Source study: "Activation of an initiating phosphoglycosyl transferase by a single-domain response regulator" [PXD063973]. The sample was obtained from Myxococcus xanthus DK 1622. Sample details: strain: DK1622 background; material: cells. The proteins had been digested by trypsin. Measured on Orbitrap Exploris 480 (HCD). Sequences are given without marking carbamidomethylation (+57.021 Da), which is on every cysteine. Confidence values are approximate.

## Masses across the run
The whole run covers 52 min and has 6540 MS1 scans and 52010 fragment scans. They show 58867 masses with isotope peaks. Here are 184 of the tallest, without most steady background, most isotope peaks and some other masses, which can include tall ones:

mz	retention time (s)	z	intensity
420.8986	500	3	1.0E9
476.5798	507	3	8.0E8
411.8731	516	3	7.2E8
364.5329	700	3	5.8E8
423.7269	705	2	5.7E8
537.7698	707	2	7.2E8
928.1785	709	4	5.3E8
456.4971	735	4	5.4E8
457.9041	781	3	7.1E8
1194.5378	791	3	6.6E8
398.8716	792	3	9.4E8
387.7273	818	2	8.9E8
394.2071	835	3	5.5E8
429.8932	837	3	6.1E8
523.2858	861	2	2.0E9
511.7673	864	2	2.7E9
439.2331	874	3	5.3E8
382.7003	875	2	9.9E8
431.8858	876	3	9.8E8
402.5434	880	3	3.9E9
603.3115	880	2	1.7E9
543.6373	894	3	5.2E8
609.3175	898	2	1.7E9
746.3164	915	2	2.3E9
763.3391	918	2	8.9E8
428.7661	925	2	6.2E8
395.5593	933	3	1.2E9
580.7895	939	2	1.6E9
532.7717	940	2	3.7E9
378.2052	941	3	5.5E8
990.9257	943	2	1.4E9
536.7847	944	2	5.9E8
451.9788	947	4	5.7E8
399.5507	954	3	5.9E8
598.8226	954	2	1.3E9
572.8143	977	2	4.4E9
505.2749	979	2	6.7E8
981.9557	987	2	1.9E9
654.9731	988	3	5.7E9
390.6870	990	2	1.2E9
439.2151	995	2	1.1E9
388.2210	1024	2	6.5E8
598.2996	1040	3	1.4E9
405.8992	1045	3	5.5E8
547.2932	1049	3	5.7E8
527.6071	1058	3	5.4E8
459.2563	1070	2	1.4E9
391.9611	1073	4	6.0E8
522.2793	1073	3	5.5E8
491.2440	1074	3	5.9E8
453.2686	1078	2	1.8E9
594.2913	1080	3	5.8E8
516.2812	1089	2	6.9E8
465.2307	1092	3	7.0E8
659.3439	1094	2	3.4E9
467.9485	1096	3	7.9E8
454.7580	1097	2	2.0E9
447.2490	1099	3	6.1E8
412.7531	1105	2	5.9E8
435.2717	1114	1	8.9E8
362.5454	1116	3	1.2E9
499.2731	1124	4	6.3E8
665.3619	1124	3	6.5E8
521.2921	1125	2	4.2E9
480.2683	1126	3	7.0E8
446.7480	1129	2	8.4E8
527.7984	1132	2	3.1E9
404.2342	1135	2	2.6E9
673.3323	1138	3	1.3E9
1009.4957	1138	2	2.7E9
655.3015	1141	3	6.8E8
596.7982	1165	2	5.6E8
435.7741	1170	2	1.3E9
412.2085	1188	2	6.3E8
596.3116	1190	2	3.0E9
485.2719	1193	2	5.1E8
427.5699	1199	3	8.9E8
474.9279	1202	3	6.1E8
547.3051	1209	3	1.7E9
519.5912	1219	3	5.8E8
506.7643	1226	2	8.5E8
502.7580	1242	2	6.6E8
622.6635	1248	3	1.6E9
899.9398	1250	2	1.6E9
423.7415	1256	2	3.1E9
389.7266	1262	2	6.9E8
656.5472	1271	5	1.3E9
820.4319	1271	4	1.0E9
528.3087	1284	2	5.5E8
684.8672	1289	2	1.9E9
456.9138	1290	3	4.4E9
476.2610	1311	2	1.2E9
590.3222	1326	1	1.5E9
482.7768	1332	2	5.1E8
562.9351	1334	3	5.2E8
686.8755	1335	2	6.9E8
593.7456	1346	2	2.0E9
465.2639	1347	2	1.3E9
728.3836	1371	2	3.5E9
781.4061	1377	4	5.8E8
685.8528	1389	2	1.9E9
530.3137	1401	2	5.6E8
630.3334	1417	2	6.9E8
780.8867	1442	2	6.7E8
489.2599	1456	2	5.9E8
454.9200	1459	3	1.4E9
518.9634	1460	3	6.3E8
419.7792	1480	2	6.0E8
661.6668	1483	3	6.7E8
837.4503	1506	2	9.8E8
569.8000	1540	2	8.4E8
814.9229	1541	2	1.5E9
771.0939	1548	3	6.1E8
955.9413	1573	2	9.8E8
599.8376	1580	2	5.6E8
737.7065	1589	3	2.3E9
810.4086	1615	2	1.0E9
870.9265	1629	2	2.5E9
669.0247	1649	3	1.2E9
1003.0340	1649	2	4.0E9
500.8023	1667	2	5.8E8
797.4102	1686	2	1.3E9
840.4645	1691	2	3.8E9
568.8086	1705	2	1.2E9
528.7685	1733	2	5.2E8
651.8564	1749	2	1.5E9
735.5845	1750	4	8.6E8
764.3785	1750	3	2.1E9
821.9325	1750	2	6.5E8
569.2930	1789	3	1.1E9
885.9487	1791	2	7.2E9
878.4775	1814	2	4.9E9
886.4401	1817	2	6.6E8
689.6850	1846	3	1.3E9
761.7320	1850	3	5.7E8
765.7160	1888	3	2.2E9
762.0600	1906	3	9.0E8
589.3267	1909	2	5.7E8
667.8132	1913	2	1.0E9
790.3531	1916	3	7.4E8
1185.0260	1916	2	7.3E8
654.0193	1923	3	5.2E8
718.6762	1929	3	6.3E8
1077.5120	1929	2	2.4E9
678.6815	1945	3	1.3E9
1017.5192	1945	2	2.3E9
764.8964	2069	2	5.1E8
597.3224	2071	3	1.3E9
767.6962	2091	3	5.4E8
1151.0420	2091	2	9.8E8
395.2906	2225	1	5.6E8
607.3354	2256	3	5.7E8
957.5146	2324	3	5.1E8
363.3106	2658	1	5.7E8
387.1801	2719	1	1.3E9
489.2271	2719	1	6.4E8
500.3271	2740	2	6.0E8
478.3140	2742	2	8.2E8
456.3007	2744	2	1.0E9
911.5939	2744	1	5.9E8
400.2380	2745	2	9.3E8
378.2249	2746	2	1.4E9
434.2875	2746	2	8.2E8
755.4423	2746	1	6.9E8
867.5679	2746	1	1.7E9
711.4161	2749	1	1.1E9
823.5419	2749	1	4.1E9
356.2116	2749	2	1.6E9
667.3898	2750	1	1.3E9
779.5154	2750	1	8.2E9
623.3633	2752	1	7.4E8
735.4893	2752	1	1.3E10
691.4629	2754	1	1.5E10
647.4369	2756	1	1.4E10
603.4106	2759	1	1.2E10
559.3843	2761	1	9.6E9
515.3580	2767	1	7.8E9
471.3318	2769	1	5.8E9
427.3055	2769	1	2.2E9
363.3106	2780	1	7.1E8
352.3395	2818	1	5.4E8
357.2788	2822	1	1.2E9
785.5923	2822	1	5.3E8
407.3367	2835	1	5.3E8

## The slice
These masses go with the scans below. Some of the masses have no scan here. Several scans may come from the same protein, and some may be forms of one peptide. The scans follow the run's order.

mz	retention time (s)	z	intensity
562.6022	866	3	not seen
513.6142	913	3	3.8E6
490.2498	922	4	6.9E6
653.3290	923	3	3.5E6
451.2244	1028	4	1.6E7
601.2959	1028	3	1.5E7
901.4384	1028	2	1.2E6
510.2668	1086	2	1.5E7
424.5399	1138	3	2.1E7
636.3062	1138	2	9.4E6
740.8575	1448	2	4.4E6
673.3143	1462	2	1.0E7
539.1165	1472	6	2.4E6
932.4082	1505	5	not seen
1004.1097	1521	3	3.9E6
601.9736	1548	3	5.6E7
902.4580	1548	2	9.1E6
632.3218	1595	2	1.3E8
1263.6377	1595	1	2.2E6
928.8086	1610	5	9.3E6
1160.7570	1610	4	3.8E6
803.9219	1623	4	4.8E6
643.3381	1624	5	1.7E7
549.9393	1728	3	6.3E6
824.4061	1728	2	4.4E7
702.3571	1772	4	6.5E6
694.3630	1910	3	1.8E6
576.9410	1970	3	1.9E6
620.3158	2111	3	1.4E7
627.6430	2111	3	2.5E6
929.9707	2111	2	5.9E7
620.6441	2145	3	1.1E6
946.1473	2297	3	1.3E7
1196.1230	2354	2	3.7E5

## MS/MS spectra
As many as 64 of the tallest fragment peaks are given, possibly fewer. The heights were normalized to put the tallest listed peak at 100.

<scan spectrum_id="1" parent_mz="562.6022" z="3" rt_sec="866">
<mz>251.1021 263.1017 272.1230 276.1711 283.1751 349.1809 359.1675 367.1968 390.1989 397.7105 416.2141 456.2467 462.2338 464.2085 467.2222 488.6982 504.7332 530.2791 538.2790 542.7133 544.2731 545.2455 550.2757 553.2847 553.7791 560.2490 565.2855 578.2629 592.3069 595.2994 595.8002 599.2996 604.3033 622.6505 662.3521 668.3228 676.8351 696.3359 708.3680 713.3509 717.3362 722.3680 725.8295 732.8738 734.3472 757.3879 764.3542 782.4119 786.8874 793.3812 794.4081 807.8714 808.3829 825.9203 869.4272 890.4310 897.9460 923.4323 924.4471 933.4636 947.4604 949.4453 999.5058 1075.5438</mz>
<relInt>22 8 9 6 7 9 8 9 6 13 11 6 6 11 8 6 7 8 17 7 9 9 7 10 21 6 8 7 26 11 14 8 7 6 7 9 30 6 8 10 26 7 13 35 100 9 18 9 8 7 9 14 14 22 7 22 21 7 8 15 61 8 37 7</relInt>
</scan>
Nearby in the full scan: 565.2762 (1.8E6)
Fragment matches: 367.1968 is y3 +GYK, 592.3069 is y5 +PQ, 793.3812 is y7 +SN, 890.4310 is y8 +P, 947.4604 is y9 +G, 1075.5438 is y10 +K, 538.2790 is y10++, 595.2994 is y11++ +N, 676.8351 is y12++ +Y, 734.3472 is y13++ +D, 807.8714 is y14++ +F, 668.3228 is y12-NH3++, 725.8295 is y13-NH3++, 283.1751 is int KGP, 595.8002 is y11++ M+1
Possible identities: {"AFDYNKGPSNPQGYK": 0.99}

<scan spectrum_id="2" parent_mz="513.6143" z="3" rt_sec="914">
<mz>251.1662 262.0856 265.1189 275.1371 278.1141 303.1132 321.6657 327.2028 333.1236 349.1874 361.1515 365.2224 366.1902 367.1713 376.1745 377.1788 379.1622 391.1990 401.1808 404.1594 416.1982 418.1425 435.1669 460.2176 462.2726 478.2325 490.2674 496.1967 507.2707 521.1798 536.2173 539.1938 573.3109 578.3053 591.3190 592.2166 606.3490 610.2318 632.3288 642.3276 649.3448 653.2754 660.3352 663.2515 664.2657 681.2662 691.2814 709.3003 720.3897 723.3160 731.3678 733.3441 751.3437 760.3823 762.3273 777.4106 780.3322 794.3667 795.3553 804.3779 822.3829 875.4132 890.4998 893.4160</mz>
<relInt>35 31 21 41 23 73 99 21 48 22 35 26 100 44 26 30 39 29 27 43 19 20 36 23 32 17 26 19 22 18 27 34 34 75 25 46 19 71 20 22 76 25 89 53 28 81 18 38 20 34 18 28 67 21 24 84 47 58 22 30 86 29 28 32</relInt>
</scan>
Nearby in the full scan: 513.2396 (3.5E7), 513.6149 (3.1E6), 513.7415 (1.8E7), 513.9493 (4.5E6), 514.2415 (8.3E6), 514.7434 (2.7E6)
Fragment matches: 606.3490 is y6, 720.3897 is y7 +N, 777.4106 is y8 +G, 890.4998 is y9 +L, 507.2707 is b5, 578.3053 is b6 +A, 649.3448 is b7 +A, 760.3823 is y8-NH3
Possible identities: {"AHAINAALGNTGTTVK": 0.90}

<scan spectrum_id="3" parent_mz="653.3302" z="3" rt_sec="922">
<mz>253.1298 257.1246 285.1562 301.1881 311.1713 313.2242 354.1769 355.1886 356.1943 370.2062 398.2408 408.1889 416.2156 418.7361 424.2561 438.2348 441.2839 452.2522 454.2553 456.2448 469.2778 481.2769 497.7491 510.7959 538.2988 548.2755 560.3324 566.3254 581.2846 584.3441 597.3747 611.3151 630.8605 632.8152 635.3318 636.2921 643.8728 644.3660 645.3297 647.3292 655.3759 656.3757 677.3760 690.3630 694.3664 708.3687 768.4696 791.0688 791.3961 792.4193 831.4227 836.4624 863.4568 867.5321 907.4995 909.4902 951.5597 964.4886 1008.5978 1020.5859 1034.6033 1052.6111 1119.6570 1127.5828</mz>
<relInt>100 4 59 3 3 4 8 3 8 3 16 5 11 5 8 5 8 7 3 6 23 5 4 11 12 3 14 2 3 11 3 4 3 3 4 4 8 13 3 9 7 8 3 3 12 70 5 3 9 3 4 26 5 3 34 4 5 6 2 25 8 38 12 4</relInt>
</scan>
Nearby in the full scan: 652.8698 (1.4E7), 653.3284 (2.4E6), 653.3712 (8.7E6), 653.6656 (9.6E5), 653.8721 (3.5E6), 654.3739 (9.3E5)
Fragment matches: 677.3760 is y6, 792.4193 is y7 +D, 863.4568 is y8 +A, 964.4886 is y9 +T, 632.8152 is y11++ +HY, 581.2846 is b4, 694.3664 is b5 +L, 831.4227 is b6 +H, 416.2156 is b6++, 497.7491 is b7++ +Y, 548.2755 is b8++ +T, 791.3961 is b13++, 647.3292 is p-H2O+++
Possible identities: {"RFNYLHYTADKTATEK": 0.90}

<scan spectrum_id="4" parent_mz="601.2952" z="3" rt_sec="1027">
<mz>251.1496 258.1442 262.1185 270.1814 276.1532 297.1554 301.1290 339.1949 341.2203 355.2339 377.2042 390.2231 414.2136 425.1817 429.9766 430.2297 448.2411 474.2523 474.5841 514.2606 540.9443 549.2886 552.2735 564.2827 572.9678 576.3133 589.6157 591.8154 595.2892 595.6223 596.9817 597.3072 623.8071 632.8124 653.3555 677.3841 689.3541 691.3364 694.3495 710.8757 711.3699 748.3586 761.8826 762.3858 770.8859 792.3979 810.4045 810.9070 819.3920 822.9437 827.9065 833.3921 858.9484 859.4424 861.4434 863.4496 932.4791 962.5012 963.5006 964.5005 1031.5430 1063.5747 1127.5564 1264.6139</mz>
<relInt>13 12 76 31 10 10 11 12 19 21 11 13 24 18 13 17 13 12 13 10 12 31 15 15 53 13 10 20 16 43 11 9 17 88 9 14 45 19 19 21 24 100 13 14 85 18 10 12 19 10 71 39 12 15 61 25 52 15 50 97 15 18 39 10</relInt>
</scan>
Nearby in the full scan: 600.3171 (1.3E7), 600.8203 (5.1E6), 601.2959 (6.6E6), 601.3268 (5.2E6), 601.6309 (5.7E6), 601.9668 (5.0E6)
Relative to scan 3, the neutral mass is about 156.11 Da lighter. The peaks in common include scan 3's y6, y8, y9 and y11++. Shifted by that mass: that scan's b4 to 425.1817 (b3 here).
Fragment matches: 276.1532 is y2 +EK, 377.2042 is y3 +T, 448.2411 is y4 +A, 549.2886 is y5 +T, 677.3841 is y6 +K, 339.1949 is y6++, 863.4496 is y8 +AD, 964.5005 is y9 +T, 1127.5564 is y10 +Y, 564.2827 is y10++, 1264.6139 is y11 +H, 632.8124 is y11++, 689.3541 is y12++ +L, 770.8859 is y13++ +Y, 514.2606 is y13+++, 827.9065 is y14++ +N, 552.2735 is y14+++, 262.1185 is b2 +FN, 425.1817 is b3 +Y, 258.1442 is y2-H2O, 430.2297 is y4-H2O, 623.8071 is y11-H2O++, 761.8826 is y13-H2O++, 595.2892 is p-H2O+++, 595.6223 is p-NH3+++, 251.1496 is int LH, 301.1290 is int HY, 414.2136 is int YLH, 762.3858 is y13-H2O++ M+1
Possible identities: {"FNYLHYTADKTATEK": 0.99}

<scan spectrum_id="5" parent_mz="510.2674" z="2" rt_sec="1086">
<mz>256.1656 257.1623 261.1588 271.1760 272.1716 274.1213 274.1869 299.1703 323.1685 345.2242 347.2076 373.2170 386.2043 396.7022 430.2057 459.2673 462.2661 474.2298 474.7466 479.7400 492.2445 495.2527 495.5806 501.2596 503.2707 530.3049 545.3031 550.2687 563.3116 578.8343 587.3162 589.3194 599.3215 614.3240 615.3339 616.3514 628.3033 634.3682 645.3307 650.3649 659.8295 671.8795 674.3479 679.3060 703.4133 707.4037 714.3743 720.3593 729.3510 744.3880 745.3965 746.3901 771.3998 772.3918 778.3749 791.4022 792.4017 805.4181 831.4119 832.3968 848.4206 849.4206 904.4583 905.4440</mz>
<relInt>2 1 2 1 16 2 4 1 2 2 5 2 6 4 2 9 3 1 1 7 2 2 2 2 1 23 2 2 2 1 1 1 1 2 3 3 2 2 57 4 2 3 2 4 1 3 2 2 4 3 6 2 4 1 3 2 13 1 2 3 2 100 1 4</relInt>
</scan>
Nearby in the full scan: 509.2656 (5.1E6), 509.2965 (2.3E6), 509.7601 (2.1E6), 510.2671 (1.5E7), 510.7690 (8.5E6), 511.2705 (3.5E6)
Fragment matches: 274.1869 is y2 +VR, 345.2242 is y3 +A, 459.2673 is y4 +N, 530.3049 is y5 +A, 645.3307 is y6 +N(deam), 323.1685 is y6++, 792.4017 is y7 +F, 396.7022 is y7++, 849.4206 is y8 +G, 474.7466 is y9++ +V, 257.1623 is y2-NH3, 628.3033 is y6-NH3, 832.3968 is y8-NH3, 501.2596 is p-H2O++
Possible identities: {"AVGFN(deam)ANAVR": 0.99}

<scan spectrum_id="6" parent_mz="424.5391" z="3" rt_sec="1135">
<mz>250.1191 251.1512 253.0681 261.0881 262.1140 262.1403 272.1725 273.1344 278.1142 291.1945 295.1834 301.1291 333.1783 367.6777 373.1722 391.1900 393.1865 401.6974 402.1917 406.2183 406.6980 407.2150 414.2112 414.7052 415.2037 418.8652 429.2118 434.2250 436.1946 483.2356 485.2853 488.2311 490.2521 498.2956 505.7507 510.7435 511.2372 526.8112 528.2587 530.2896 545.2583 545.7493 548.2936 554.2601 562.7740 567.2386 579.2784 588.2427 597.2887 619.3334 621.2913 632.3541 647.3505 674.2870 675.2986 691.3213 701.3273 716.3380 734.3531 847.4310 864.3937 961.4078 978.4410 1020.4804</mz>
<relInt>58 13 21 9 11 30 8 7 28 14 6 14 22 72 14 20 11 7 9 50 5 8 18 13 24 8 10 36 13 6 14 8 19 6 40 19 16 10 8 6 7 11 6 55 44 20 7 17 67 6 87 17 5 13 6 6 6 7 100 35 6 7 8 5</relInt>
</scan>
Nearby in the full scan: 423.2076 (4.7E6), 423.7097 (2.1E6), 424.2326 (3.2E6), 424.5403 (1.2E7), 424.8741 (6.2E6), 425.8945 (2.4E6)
Relative to scan 4, the neutral mass is about 530.27 Da lighter. Moved by the same mass, divided by the ion's charge: that scan's y8 to 333.1783 (y3 here), y9 to 434.2250 (y4 here), y10 to 597.2887 (y5 here), y11 to 734.3531 (y6 here), y11++ to 367.6777 (y6++ here).
Fragment matches: 262.1403 is y2 +DK, 333.1783 is y3 +A, 434.2250 is y4 +T, 597.2887 is y5 +Y, 734.3531 is y6 +H, 367.6777 is y6++, 847.4310 is y7 +L, 505.7507 is y8++ +Y, 562.7740 is y9++ +N, 579.2784 is y5-H2O, 716.3380 is y6-H2O, 554.2601 is y9-NH3++, 418.8652 is p-NH3+++, 250.1191 is int NY-CO, 251.1512 is int LH, 273.1344 is int HY-CO, 278.1142 is int NY, 301.1291 is int HY, 414.2112 is int YLH, 528.2587 is int NYLH
Possible identities: {"FNYLHYTADK": 0.99}

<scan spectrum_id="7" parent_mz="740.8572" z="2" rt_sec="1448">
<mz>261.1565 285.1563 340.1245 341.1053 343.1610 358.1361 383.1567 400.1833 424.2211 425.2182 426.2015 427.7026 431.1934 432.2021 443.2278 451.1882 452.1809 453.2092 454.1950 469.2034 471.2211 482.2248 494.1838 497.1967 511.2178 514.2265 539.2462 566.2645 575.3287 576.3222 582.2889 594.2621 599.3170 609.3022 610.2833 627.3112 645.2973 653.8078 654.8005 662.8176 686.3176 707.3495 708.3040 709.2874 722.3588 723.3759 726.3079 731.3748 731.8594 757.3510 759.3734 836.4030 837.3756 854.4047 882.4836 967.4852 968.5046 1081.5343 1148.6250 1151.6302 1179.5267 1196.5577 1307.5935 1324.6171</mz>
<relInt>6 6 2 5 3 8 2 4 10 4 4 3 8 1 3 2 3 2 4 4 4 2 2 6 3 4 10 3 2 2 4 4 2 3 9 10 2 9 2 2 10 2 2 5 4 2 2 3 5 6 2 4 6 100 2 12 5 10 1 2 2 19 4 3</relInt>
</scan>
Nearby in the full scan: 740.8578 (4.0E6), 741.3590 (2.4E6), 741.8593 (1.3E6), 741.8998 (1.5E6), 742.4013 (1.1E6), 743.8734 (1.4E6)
Fragment matches: 261.1565 is y2 +NK, 424.2211 is y3 +Y, 539.2462 is y4 +D, 686.3176 is y5 +F, 757.3510 is y6 +A, 854.4047 is y7 +P, 427.7026 is y7++, 967.4852 is y8 +L, 1081.5343 is y9 +N, 1196.5577 is y10 +D, 1324.6171 is y11 +Q, 662.8176 is y11++, 285.1563 is b3 +GVQ, 400.1833 is b4 +D, 514.2265 is b5 +N, 627.3112 is b6 +L, 836.4030 is y7-H2O, 837.3756 is y7-NH3, 1179.5267 is y10-NH3, 1307.5935 is y11-NH3, 653.8078 is y11-H2O++, 383.1567 is b4-NH3, 497.1967 is b5-NH3, 609.3022 is b6-H2O, 610.2833 is b6-NH3, 599.3170 is a6, 731.8594 is p-H2O++, 343.1610 is int VQD, 358.1361 is int QDN, 431.1934 is int PAFD, 471.2211 is int QDNL, 708.3040 is int PAFDYN
Possible identities: {"GVQDNLPAFDYNK": 0.99}

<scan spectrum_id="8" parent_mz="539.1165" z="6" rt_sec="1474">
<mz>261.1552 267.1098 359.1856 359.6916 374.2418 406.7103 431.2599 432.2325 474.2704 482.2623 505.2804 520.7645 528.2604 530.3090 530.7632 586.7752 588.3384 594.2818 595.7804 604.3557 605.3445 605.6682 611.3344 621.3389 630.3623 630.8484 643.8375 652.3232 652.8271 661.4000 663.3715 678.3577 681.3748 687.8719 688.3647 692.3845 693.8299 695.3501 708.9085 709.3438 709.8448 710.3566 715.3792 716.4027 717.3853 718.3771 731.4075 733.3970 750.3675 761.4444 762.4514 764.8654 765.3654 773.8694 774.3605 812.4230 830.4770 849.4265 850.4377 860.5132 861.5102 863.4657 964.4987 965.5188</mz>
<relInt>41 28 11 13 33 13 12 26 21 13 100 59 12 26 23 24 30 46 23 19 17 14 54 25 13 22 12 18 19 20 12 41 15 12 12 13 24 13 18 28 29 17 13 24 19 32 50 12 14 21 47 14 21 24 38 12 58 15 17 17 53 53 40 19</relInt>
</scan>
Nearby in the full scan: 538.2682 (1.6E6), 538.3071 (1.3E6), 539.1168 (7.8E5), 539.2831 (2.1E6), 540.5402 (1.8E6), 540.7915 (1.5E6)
Fragment matches: 663.3715 is y5, 482.2623 is y8++ +ATQ, 630.8484 is y11++ +PSI, 687.8719 is y12++ +N, 611.3344 is y16+++, 681.3748 is y18+++ +PL, 812.4230 is b7, 406.7103 is b7++, 520.7645 is b9++ +LD, 594.2818 is b10++ +M(ox), 718.3771 is b19+++
Possible identities: {"MENRPLALDM(ox)PLSELKNPSIATQHTLHR isolated at M+1": 0.80}

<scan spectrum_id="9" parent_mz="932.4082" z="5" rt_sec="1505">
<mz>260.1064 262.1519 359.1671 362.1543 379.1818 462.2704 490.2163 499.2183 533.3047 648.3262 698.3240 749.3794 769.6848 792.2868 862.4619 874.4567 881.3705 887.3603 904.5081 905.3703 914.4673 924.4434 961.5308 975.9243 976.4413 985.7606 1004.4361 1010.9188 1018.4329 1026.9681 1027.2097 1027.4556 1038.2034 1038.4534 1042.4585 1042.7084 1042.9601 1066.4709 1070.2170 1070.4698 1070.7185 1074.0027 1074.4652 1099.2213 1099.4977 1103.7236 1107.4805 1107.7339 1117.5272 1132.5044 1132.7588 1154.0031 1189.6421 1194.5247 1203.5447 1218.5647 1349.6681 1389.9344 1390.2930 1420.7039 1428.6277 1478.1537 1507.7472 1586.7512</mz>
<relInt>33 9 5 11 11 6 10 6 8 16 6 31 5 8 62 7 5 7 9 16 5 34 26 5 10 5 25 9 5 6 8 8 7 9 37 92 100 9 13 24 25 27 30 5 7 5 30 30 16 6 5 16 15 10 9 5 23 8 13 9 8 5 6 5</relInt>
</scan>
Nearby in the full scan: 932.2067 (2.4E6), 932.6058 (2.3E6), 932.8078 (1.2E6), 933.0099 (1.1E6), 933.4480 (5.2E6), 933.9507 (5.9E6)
Fragment matches: 698.3240 is y5, 1428.6277 is y12, 975.9243 is y17++, 1074.0027 is y19++ +PV, 1154.0031 is y20++ +C, 769.6848 is y20+++, 1203.5447 is y21++ +V, 1478.1537 is y25++, 985.7606 is y25+++, 362.1543 is b3 +MVM, 490.2163 is b4 +Q, 1194.5247 is y21-H2O++
Possible identities: {"MVMQPVMCVHCEKAPCEYVCPVNATVHSDEGLNDM(ox)VYNR isolated at M+2": 0.60}

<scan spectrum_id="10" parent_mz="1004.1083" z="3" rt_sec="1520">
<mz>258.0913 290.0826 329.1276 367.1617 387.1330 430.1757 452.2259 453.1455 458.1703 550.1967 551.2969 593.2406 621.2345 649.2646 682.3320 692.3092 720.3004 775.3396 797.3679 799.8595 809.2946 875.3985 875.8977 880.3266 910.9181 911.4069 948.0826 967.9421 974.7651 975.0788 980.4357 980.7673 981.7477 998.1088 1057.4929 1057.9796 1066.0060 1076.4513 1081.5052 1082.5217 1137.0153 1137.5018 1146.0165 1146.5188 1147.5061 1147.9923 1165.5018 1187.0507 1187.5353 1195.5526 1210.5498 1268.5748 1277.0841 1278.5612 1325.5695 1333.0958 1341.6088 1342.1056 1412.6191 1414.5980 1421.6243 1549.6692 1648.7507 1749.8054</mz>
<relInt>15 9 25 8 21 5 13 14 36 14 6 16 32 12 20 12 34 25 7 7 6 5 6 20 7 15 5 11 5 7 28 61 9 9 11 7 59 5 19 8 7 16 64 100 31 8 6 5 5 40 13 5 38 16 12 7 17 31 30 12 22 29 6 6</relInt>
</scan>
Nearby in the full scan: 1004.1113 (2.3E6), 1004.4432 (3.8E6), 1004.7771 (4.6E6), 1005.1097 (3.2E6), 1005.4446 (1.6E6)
Fragment matches: 452.2259 is y3 +YNR, 551.2969 is y4 +V, 682.3320 is y5 +M, 797.3679 is y6 +D, 911.4069 is y7 +N, 1081.5052 is y9 +GL, 1210.5498 is y10 +E, 1325.5695 is y11 +D, 1412.6191 is y12 +S, 1549.6692 is y13 +H, 775.3396 is y13++, 1648.7507 is y14 +V, 1749.8054 is y15 +T, 875.3985 is y15++, 910.9181 is y16++ +A, 967.9421 is y17++ +N, 1066.0060 is y19++ +PV, 1146.0165 is y20++ +C, 1195.5526 is y21++ +V, 1277.0841 is y22++ +Y, 1341.6088 is y23++ +E, 1421.6243 is y24++ +C, 948.0826 is y24+++, 980.4357 is y25+++ +P, 329.1276 is b3 +APC, 458.1703 is b4 +E, 621.2345 is b5 +Y, 720.3004 is b6 +V, 880.3266 is b7 +C, 1076.4513 is b9 +PV, 799.8595 is b14++, 1057.4929 is y19-NH3++, 1137.0153 is y20-H2O++, 1137.5018 is y20-NH3++, 1187.0507 is y21-NH3++, 1268.5748 is y22-NH3++, 1333.0958 is y23-NH3++, 430.1757 is a4, 593.2406 is a5, 692.3092 is a6, 998.1088 is p-H2O+++, 258.0913 is int PC, 290.0826 is int CE, 387.1330 is int PCE, 453.1455 is int CEY, 550.1967 is int PCEY, 649.2646 is int PCEYV, 809.2946 is int PCEYVC, 875.8977 is y15++ M+1, 980.7673 is y25+++ M+1, 1146.5188 is y20++ M+1, 1342.1056 is y23++ M+1
Possible identities: {"APCEYVCPVNATVHSDEGLNDMVYNR": 0.99}

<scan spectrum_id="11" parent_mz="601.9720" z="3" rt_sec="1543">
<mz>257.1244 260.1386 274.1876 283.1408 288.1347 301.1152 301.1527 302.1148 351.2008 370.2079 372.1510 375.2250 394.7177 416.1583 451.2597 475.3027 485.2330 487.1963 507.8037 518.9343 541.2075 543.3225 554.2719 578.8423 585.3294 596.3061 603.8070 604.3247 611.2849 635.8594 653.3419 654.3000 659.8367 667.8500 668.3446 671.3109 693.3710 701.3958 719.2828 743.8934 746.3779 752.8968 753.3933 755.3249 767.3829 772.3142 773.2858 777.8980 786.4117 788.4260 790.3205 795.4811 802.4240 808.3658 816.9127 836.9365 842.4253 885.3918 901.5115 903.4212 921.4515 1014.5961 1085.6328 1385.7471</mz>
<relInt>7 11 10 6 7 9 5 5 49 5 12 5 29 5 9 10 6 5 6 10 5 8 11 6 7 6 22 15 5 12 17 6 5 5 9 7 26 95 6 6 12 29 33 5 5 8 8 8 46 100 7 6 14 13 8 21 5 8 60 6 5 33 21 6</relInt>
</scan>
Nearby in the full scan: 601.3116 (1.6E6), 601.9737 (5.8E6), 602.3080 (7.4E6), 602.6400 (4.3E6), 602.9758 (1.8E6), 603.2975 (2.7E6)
Fragment matches: 475.3027 is y4, 701.3958 is y6 +PE, 351.2008 is y6++, 788.4260 is y7 +S, 394.7177 is y7++, 901.5115 is y8 +L, 451.2597 is y8++, 1014.5961 is y9 +L, 507.8037 is y9++, 1085.6328 is y10 +A, 543.3225 is y10++, 578.8423 is y11++ +A, 635.8594 is y12++ +N, 1385.7471 is y13 +D, 693.3710 is y13++, 786.4117 is y14++ +W, 836.9365 is y15++ +T, 719.2828 is b6, 790.3205 is b7 +A, 777.8980 is y14-NH3++, 772.3142 is b7-H2O, 773.2858 is b7-NH3, 885.3918 is b8-H2O, 596.3061 is p-NH3+++, 257.1244 is int NAA, 260.1386 is int TW-CO, 288.1347 is int TW, 301.1152 is int DNA, 302.1148 is int WD, 370.2079 is int NAAL, 372.1510 is int DNAA, 416.1583 is int WDN, 487.1963 is int WDNA
Possible identities: {"MTWDNAALLSPETAKR": 0.99}

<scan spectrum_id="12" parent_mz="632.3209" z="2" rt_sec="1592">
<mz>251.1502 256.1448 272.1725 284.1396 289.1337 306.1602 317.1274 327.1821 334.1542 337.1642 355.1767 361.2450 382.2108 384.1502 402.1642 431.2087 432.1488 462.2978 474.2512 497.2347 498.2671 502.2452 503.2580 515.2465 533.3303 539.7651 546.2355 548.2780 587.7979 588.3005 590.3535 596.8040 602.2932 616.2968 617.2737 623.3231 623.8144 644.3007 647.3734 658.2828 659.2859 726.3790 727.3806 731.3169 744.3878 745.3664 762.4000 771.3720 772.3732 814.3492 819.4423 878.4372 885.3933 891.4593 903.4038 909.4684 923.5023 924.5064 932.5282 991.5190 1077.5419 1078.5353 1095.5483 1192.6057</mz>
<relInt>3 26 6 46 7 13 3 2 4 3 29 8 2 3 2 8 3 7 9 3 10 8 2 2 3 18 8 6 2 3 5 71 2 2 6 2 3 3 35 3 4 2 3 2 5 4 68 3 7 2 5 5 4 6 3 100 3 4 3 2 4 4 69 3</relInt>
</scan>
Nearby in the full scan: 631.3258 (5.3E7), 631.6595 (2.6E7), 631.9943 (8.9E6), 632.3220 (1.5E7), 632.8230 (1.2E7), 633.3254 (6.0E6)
Fragment matches: 361.2450 is y3 +LTK, 462.2978 is y4 +T, 533.3303 is y5 +A, 590.3535 is y6 +G, 647.3734 is y7 +G, 762.4000 is y8 +D, 909.4684 is y9 +F, 1095.5483 is y10 +W, 548.2780 is y10++, 1192.6057 is y11 +P, 596.8040 is y11++, 355.1767 is b3 +APW, 502.2452 is b4 +F, 617.2737 is b5 +D, 731.3169 is b7 +GG, 903.4038 is b9 +AT, 744.3878 is y8-H2O, 891.4593 is y9-H2O, 1077.5419 is y10-H2O, 539.7651 is y10-NH3++, 587.7979 is y11-H2O++, 337.1642 is b3-H2O, 885.3933 is b9-H2O, 327.1821 is a3, 474.2512 is a4, 623.3231 is p-H2O++, 623.8144 is p-NH3++, 256.1448 is int PW-CO, 284.1396 is int PW, 306.1602 is int WF-CO, 334.1542 is int WF, 431.2087 is int PWF, 546.2355 is int PWFD, 588.3005 is y11-H2O++ M+1
Possible identities: {"APWFDGGATLTK": 0.99}
Likely co-fragmented peptide: IHYEDIPTPVLDPEPR/3 at m/z 630.99, with 251.1502 is b2, 272.1725 is y2, 498.2671 is y4, 658.2828 is b5, 726.3790 is y6, 771.3720 is b6

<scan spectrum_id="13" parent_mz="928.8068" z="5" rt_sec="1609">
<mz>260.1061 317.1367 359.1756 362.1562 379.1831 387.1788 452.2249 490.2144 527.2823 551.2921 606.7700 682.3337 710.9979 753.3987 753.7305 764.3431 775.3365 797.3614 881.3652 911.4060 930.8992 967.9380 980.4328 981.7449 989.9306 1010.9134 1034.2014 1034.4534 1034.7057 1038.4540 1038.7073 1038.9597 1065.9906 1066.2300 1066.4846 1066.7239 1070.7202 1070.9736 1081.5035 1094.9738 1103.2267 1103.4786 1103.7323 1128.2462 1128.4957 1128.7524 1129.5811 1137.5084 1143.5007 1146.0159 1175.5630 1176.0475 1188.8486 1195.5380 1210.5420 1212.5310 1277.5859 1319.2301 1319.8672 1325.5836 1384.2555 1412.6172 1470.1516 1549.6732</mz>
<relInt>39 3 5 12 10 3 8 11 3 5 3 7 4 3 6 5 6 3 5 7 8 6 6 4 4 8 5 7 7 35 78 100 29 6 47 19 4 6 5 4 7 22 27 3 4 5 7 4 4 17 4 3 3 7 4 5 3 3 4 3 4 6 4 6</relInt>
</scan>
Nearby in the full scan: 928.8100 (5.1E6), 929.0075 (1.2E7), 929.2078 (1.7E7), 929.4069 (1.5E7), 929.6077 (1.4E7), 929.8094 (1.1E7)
Against scan 10, the neutral mass is about 1629.69 Da heavier. Recurring here: scan 10's y12, y13, y13++, y17++, y19++, y20++, y21++ and y25+++.
Fragment matches: 452.2249 is y3 +YNR, 551.2921 is y4 +V, 682.3337 is y5 +M, 797.3614 is y6 +D, 911.4060 is y7 +N, 1081.5035 is y9 +GL, 1210.5420 is y10 +E, 1325.5836 is y11 +D, 1412.6172 is y12 +S, 1549.6732 is y13 +H, 775.3365 is y13++, 967.9380 is y17++, 1065.9906 is y19++ +PV, 710.9979 is y19+++, 1146.0159 is y20++ +C, 764.3431 is y20+++, 1195.5380 is y21++ +V, 1470.1516 is y25++, 980.4328 is y25+++, 1188.8486 is y30+++, 1384.2555 is y35+++, 362.1562 is b3 +MVM, 490.2144 is b4 +Q, 1137.5084 is y20-NH3++, 359.1756 is int VMQ, 1066.4846 is y19++ M+1
Possible identities: {"MVMQPVMCVHCEKAPCEYVCPVNATVHSDEGLNDMVYNR": 0.90}

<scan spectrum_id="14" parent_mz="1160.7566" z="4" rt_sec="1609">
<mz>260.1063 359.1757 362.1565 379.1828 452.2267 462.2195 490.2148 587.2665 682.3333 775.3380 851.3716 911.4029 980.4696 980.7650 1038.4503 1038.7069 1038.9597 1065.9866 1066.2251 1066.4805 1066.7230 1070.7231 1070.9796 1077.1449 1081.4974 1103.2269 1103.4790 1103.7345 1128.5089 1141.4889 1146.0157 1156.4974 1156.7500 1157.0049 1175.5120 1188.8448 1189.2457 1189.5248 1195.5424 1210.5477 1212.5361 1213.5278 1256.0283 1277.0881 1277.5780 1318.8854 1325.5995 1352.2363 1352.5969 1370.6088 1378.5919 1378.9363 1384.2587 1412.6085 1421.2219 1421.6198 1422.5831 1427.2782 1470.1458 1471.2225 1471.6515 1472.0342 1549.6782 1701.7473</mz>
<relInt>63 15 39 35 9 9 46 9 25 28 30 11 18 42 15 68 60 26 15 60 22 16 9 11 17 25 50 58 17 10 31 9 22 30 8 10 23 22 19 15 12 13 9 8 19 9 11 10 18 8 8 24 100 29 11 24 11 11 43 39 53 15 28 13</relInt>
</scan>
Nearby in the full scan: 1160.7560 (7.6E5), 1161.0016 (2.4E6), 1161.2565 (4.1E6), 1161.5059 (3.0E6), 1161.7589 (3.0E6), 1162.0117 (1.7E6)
The same neutral mass as scan 13, at another charge and at about the same time. The peaks in common include that scan's y13, y13++, y19++, y20++, y21++, y25++, y30+++ and y35+++.
Fragment matches: 452.2267 is y3 +YNR, 682.3333 is y5 +MV, 911.4029 is y7 +ND, 1081.4974 is y9 +GL, 1210.5477 is y10 +E, 1325.5995 is y11 +D, 1412.6085 is y12 +S, 1549.6782 is y13 +H, 775.3380 is y13++, 1065.9866 is y19++, 1146.0157 is y20++ +C, 1195.5424 is y21++ +V, 1277.0881 is y22++ +Y, 1421.6198 is y24++ +CE, 1470.1458 is y25++ +P, 1188.8448 is y30+++, 1318.8854 is y33+++ +MCV, 1384.2587 is y35+++ +PV, 1103.2269 is y37++++ +MQ, 362.1565 is b3 +MVM, 490.2148 is b4 +Q, 587.2665 is b5 +P, 1213.5278 is b10, 1701.7473 is b14, 851.3716 is b14++, 1175.5120 is b19++, 462.2195 is a4, 1156.4974 is p-NH3++++, 359.1757 is int VMQ, 1066.4805 is y19++ M+1, 1103.4790 is y37++++ M+1, 1103.7345 is y37++++ M+2, 1156.7500 is p-NH3++++ M+1, 1157.0049 is p-NH3++++ M+2
Possible identities: {"MVMQPVMCVHCEKAPCEYVCPVNATVHSDEGLNDMVYNR": 0.99}

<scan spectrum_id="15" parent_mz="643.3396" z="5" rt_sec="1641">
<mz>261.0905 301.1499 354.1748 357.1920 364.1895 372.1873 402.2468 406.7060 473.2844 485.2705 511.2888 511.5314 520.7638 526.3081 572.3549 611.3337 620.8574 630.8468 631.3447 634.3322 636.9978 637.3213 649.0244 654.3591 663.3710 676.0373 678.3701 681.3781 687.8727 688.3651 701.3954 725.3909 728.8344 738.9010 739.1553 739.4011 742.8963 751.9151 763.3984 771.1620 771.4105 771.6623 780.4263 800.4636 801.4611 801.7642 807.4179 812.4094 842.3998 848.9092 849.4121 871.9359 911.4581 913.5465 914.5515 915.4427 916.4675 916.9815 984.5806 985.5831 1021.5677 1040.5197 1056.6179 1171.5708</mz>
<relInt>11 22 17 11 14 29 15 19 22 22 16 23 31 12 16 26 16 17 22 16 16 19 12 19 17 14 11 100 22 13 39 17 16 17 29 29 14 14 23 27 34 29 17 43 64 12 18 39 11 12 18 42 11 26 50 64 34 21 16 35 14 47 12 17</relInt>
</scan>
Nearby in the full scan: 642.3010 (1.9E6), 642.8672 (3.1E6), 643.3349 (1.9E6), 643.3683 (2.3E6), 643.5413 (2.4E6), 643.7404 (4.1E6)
Fragment matches: 526.3081 is y4, 663.3710 is y5 +H, 630.8468 is y11++, 687.8727 is y12++ +N, 751.9151 is y13++ +K, 611.3337 is y16+++ +SEL, 649.0244 is y17+++ +L, 1021.5677 is y18++ +P, 681.3781 is y18+++, 763.3984 is y20+++ +DM, 261.0905 is b2 +ME, 812.4094 is b7, 406.7060 is b7++, 1040.5197 is b9 +LD, 520.7638 is b9++, 1171.5708 is b10 +M, 911.4581 is b16-NH3++, 631.3447 is y11++ M+1
Possible identities: {"MENRPLALDMPLSELKNPSIATQHTLHR": 0.90}
Likely co-fragmented peptide: SAAAALVEVAVQR/2 at m/z 642.87, with 301.1499 is b4, 372.1873 is b5, 402.2468 is y3, 473.2844 is y4, 485.2705 is b6, 572.3549 is y5, 701.3954 is y6, 800.4636 is y7, 913.5465 is y8, 984.5806 is y9

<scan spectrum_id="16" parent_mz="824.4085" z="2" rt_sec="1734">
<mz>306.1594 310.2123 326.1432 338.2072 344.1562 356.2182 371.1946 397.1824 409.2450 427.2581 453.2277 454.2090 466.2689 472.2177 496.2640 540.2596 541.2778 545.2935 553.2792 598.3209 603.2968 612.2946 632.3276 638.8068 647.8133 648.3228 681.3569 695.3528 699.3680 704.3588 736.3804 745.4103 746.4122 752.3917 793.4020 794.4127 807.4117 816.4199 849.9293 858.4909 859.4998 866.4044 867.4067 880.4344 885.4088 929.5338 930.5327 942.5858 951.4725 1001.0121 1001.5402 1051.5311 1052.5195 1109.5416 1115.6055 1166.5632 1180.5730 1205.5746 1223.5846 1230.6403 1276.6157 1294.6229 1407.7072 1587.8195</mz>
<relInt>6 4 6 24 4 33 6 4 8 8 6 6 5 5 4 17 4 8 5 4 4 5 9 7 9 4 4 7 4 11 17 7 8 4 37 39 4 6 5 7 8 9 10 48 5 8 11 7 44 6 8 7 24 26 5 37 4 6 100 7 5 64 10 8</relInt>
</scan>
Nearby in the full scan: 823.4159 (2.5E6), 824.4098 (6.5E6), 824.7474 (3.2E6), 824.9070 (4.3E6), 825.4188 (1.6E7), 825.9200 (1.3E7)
Compared with scan 11, this peptide measures about 156.09 Da lighter. Moved by the same mass: scan 11's y6 to 545.2935 (y5 here), y7 to 632.3276 (y6 here), y8 to 745.4103 (y7 here), y9 to 858.4909 (y8 here), y10 to 929.5338 (y9 here).
Fragment matches: 545.2935 is y5, 632.3276 is y6 +S, 745.4103 is y7 +L, 858.4909 is y8 +L, 929.5338 is y9 +A, 699.3680 is y13-H2O++
Possible identities: {"MTWDNAALLSPETAK": 0.90}

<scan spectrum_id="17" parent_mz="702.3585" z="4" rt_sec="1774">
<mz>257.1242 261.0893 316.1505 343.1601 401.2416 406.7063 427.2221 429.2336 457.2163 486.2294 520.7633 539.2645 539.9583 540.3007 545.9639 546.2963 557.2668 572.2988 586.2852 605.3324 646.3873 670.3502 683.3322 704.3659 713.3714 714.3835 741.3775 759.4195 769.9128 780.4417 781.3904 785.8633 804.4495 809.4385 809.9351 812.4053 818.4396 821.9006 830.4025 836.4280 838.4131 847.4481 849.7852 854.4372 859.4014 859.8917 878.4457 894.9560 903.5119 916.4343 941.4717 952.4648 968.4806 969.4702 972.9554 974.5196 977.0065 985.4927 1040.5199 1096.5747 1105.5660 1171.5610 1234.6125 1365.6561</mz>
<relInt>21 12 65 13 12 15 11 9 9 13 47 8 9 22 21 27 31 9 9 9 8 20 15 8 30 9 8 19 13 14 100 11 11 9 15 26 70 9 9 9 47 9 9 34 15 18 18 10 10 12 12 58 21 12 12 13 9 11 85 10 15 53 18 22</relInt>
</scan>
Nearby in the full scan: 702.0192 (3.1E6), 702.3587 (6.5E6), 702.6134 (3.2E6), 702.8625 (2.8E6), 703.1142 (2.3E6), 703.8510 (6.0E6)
Relative to scan 15, this peptide measures about 406.26 Da lighter. Recurring here: scan 15's b2, b7, b7++, b9, b9++ and b10. Moved by the same mass, divided by the ion's charge: that scan's y18++ to 818.4396 (y15++ here), y18+++ to 545.9639 (y15+++ here).
Fragment matches: 257.1242 is y2 +HT, 486.2294 is y4 +TQ, 557.2668 is y5 +A, 670.3502 is y6 +I, 854.4372 is y8 +PS, 968.4806 is y9 +N, 1096.5747 is y10 +K, 605.3324 is y11++ +L, 713.3714 is y13++ +SE, 769.9128 is y14++ +L, 818.4396 is y15++ +P, 545.9639 is y15+++, 941.4717 is y17++ +DM, 261.0893 is b2 +ME, 741.3775 is b6, 812.4053 is b7 +A, 406.7063 is b7++, 1040.5199 is b9 +LD, 520.7633 is b9++, 1171.5610 is b10 +M, 586.2852 is b10++, 977.0065 is b17++, 836.4280 is y8-H2O, 704.3659 is y13-H2O++, 809.4385 is y15-H2O++, 427.2221 is int PLSE, 540.3007 is int PLSEL, 546.2963 is y15+++ M+1, 809.9351 is y15-H2O++ M+1
Possible identities: {"MENRPLALDMPLSELKNPSIATQHT": 0.99}

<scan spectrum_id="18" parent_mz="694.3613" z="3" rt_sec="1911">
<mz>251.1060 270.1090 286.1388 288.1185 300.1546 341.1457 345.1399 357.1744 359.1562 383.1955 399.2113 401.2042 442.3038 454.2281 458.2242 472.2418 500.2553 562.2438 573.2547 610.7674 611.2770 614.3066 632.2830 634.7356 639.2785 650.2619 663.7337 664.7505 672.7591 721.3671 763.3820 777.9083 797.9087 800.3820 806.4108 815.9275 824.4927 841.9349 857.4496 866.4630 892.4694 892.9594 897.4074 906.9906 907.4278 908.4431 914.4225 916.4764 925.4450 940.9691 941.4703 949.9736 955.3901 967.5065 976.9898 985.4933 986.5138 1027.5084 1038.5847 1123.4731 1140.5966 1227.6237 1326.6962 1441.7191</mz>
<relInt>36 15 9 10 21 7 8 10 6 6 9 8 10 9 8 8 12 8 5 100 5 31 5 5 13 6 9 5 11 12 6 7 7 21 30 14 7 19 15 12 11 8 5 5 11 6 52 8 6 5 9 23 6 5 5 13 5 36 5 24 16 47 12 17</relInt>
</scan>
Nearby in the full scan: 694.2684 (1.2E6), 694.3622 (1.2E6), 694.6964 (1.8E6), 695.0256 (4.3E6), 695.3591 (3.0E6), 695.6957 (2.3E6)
Fragment matches: 251.1060 is y2 +TM, 976.9898 is y18++, 442.3038 is b4, 824.4927 is b7 +PVW, 815.9275 is b15++, 866.4630 is b16++ +T, 857.4496 is b16-H2O++, 906.9906 is b17-H2O++
Possible identities: {"KLTVPVWITPGHADDTVTM": 0.50}

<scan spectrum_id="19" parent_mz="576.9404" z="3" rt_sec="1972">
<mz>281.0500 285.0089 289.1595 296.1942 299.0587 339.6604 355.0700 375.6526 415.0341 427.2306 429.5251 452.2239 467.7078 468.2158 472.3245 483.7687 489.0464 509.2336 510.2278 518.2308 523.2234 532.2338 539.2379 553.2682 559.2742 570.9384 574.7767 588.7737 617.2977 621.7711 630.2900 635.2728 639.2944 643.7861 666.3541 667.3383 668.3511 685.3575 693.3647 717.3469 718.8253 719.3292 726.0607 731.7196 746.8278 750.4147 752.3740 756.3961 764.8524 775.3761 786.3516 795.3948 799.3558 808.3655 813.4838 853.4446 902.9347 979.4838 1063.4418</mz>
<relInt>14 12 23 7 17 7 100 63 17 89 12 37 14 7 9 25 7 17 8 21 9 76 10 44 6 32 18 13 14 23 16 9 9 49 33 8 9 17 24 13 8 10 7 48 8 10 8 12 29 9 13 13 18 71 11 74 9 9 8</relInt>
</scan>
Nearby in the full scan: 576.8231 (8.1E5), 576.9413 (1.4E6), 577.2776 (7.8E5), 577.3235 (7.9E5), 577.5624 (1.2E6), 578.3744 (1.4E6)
Fragment matches: 289.1595 is y3 +GGR, 452.2239 is y4 +Y, 553.2682 is y5 +T, 666.3541 is y6 +L, 795.3948 is y7 +E, 643.7861 is y12++, 764.8524 is y14++ +LE, 808.3655 is y15++ +S, 635.2728 is y12-NH3++, 799.3558 is y15-H2O++, 296.1942 is b3-H2O, 570.9384 is p-H2O+++
Possible identities: {"LSLEPGDLAELTYGGR + a calcium ion in place of two protons (+37.947 Da) (site open)": 0.90}

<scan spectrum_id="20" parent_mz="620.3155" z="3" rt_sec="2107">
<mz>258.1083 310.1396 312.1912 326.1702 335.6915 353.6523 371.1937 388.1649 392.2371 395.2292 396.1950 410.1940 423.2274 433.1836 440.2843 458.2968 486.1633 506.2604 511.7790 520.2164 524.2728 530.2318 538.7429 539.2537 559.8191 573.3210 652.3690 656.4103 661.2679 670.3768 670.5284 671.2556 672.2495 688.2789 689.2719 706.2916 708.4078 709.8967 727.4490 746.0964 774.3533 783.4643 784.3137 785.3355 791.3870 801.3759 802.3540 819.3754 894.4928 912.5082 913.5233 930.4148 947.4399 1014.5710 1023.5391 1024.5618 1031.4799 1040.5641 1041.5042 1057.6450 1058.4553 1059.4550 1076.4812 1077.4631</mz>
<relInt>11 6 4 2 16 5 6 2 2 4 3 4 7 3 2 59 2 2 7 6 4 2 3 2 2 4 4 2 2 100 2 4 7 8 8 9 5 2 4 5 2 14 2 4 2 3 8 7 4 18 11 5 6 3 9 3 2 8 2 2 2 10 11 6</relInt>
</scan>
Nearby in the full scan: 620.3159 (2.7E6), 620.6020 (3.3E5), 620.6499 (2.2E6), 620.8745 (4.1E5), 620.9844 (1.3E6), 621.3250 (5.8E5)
Fragment matches: 458.2968 is y4, 573.3210 is y5 +D, 670.3768 is y6 +P, 335.6915 is y6++, 783.4643 is y7 +L, 392.2371 is y7++, 912.5082 is y8 +E, 1040.5641 is y9 +Q, 433.1836 is b4, 520.2164 is b5 +S, 706.2916 is b6 +W, 819.3754 is b7 +L, 947.4399 is b8 +Q, 1076.4812 is b9 +E, 440.2843 is y4-H2O, 652.3690 is y6-H2O, 894.4928 is y8-H2O, 1023.5391 is y9-NH3, 511.7790 is y9-H2O++, 688.2789 is b6-H2O, 689.2719 is b6-NH3, 801.3759 is b7-H2O, 802.3540 is b7-NH3, 930.4148 is b8-NH3, 1058.4553 is b9-H2O, 1059.4550 is b9-NH3, 791.3870 is a7, 258.1083 is int QE, 310.1396 is int PDP, 312.1912 is int PIT, 326.1702 is int LPD, 371.1937 is int LQE, 388.1649 is int NSW, 423.2274 is int LPDP, 524.2728 is int PDPIT
Possible identities: {"FGNNSWLQELPDPITK": 0.99}

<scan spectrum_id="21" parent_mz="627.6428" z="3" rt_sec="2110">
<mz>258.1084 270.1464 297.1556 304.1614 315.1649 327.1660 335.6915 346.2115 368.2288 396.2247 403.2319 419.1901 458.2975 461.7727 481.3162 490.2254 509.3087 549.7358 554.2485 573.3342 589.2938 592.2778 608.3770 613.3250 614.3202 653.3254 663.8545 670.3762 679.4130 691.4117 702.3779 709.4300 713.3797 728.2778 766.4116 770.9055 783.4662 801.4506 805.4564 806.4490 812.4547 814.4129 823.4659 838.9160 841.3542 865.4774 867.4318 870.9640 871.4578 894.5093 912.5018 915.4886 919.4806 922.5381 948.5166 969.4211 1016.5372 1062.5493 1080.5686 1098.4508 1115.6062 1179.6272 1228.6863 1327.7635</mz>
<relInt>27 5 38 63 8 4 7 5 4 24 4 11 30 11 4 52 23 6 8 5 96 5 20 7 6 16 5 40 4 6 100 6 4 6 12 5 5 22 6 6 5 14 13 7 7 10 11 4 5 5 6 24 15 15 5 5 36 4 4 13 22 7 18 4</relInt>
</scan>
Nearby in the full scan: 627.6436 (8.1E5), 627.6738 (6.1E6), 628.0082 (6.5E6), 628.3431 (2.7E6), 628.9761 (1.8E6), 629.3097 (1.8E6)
Fragment matches: none made
Possible identities: no confident match

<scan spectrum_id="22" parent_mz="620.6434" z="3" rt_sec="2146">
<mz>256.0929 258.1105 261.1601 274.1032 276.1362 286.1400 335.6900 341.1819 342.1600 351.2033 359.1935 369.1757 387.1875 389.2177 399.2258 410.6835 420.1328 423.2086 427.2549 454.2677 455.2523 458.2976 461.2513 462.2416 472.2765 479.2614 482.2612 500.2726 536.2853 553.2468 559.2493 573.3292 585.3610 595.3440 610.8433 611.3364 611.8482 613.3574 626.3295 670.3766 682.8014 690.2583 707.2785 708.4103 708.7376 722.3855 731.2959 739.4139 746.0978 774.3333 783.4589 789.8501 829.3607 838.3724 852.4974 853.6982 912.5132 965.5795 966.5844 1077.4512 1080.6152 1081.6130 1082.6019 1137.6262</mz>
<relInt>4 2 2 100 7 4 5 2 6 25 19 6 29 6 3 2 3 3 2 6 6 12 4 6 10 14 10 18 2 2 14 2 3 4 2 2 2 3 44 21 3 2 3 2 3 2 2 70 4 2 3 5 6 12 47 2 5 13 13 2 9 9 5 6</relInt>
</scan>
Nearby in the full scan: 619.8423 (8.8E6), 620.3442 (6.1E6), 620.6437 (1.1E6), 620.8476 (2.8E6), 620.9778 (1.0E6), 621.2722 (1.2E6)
Fragment matches: 458.2976 is y4, 573.3292 is y5 +D, 670.3766 is y6 +P, 335.6900 is y6++, 783.4589 is y7 +L, 912.5132 is y8 +E, 707.2785 is b6, 1077.4512 is b9 +LQE, 690.2583 is b6-NH3
Possible identities: {"FGNN(deam)SWLQELPDPITK": 0.45, "FGN(deam)NSWLQELPDPITK": 0.30}

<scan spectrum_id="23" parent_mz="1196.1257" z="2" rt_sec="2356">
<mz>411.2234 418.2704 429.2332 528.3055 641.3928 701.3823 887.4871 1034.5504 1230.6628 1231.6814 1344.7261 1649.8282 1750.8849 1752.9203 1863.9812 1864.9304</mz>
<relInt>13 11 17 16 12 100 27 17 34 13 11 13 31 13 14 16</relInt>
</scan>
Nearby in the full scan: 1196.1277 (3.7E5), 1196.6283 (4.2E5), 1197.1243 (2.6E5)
Fragment matches: 418.2704 is y4, 701.3823 is y7 +PAD, 887.4871 is y9 +SV, 1034.5504 is y10 +F, 1230.6628 is y12 +PV, 1344.7261 is y13 +N, 1649.8282 is y15 +SW(diox), 1750.8849 is y16 +T, 1863.9812 is y17 +I, 429.2332 is b4, 528.3055 is b5 +V, 641.3928 is b6 +I, 411.2234 is b4-H2O
Possible identities: {"VDTLVITSW(diox)NPVFSVPADTGLK": 0.40}

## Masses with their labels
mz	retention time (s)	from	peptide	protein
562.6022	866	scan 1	AFDYNKGPSNPQGYK	Molybdopterin oxidoreductase, iron-sulfur binding subunit (Q1CZF9)
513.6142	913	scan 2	AHAINAALGNTGTTVK	Molybdopterin oxidoreductase, iron-sulfur binding subunit (Q1CZF9)
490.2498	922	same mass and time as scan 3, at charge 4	RFNYLHYTADKTATEK	Molybdopterin oxidoreductase, iron-sulfur binding subunit (Q1CZF9)
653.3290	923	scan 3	RFNYLHYTADKTATEK	Molybdopterin oxidoreductase, iron-sulfur binding subunit (Q1CZF9)
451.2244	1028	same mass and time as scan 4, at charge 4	FNYLHYTADKTATEK	Molybdopterin oxidoreductase, iron-sulfur binding subunit (Q1CZF9)
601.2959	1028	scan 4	FNYLHYTADKTATEK	Molybdopterin oxidoreductase, iron-sulfur binding subunit (Q1CZF9)
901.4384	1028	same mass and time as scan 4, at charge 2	FNYLHYTADKTATEK	Molybdopterin oxidoreductase, iron-sulfur binding subunit (Q1CZF9)
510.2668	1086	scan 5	AVGFN(deam)ANAVR	Molybdopterin oxidoreductase, iron-sulfur binding subunit (Q1CZF9)
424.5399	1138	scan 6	FNYLHYTADK	Molybdopterin oxidoreductase, iron-sulfur binding subunit (Q1CZF9)
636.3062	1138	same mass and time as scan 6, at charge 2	FNYLHYTADK	Molybdopterin oxidoreductase, iron-sulfur binding subunit (Q1CZF9)
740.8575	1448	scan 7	GVQDNLPAFDYNK	Molybdopterin oxidoreductase, iron-sulfur binding subunit (Q1CZF9)
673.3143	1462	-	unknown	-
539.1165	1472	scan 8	MENRPLALDM(ox)PLSELKNPSIATQHTLHR isolated at M+1 (uncertain)	Molybdopterin oxidoreductase, iron-sulfur binding subunit (Q1CZF9), if the peptide is right
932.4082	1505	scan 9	MVMQPVMCVHCEKAPCEYVCPVNATVHSDEGLNDM(ox)VYNR isolated at M+2 (uncertain)	Molybdopterin oxidoreductase, iron-sulfur binding subunit (Q1CZF9), if the peptide is right
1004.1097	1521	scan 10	APCEYVCPVNATVHSDEGLNDMVYNR	Molybdopterin oxidoreductase, iron-sulfur binding subunit (Q1CZF9)
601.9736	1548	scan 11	MTWDNAALLSPETAKR	Molybdopterin oxidoreductase, iron-sulfur binding subunit (Q1CZF9)
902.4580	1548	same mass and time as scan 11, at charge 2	MTWDNAALLSPETAKR	Molybdopterin oxidoreductase, iron-sulfur binding subunit (Q1CZF9)
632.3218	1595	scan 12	APWFDGGATLTK	Molybdopterin oxidoreductase, iron-sulfur binding subunit (Q1CZF9)
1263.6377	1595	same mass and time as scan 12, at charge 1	APWFDGGATLTK	Molybdopterin oxidoreductase, iron-sulfur binding subunit (Q1CZF9)
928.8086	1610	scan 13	MVMQPVMCVHCEKAPCEYVCPVNATVHSDEGLNDMVYNR	Molybdopterin oxidoreductase, iron-sulfur binding subunit (Q1CZF9)
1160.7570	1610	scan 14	MVMQPVMCVHCEKAPCEYVCPVNATVHSDEGLNDMVYNR	Molybdopterin oxidoreductase, iron-sulfur binding subunit (Q1CZF9)
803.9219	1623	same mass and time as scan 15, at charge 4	MENRPLALDMPLSELKNPSIATQHTLHR	Molybdopterin oxidoreductase, iron-sulfur binding subunit (Q1CZF9)
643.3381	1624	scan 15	MENRPLALDMPLSELKNPSIATQHTLHR	Molybdopterin oxidoreductase, iron-sulfur binding subunit (Q1CZF9)
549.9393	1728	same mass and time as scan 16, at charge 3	MTWDNAALLSPETAK	Molybdopterin oxidoreductase, iron-sulfur binding subunit (Q1CZF9)
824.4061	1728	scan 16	MTWDNAALLSPETAK	Molybdopterin oxidoreductase, iron-sulfur binding subunit (Q1CZF9)
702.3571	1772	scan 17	MENRPLALDMPLSELKNPSIATQHT	Molybdopterin oxidoreductase, iron-sulfur binding subunit (Q1CZF9)
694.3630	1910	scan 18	KLTVPVWITPGHADDTVTM (only a guess)	Molybdopterin oxidoreductase, iron-sulfur binding subunit (Q1CZF9), if the peptide is right
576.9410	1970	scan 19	LSLEPGDLAELTYGGR plus a calcium ion in place of two protons (+37.947 Da), site not determined	Molybdopterin oxidoreductase, iron-sulfur binding subunit (Q1CZF9)
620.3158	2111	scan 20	FGNNSWLQELPDPITK	Molybdopterin oxidoreductase, iron-sulfur binding subunit (Q1CZF9)
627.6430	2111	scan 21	unknown	-
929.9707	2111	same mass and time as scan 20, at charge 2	FGNNSWLQELPDPITK	Molybdopterin oxidoreductase, iron-sulfur binding subunit (Q1CZF9)
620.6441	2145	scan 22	FGNN(deam)SWLQELPDPITK (only a guess)	Molybdopterin oxidoreductase, iron-sulfur binding subunit (Q1CZF9), if the peptide is right
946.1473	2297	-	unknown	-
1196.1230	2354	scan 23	VDTLVITSW(diox)NPVFSVPADTGLK (only a guess)	Molybdopterin oxidoreductase, iron-sulfur binding subunit (Q1CZF9), if the peptide is right

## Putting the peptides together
- Scans 1, 2, 3, 4, 5, 6, 7, 10, 11, 12, 13, 14, 15, 16, 17, 19 and 20: 16 peptides of Molybdopterin oxidoreductase, iron-sulfur binding subunit (MXAN_6079, Q1CZF9). These scans cover residues 416-431, 641-688, 723-732, 736-747, 763-790, 798-819, 877-915 and 932-947 of its 1064 residues. Scans 8, 9, 18, 22 and 23 may belong here too.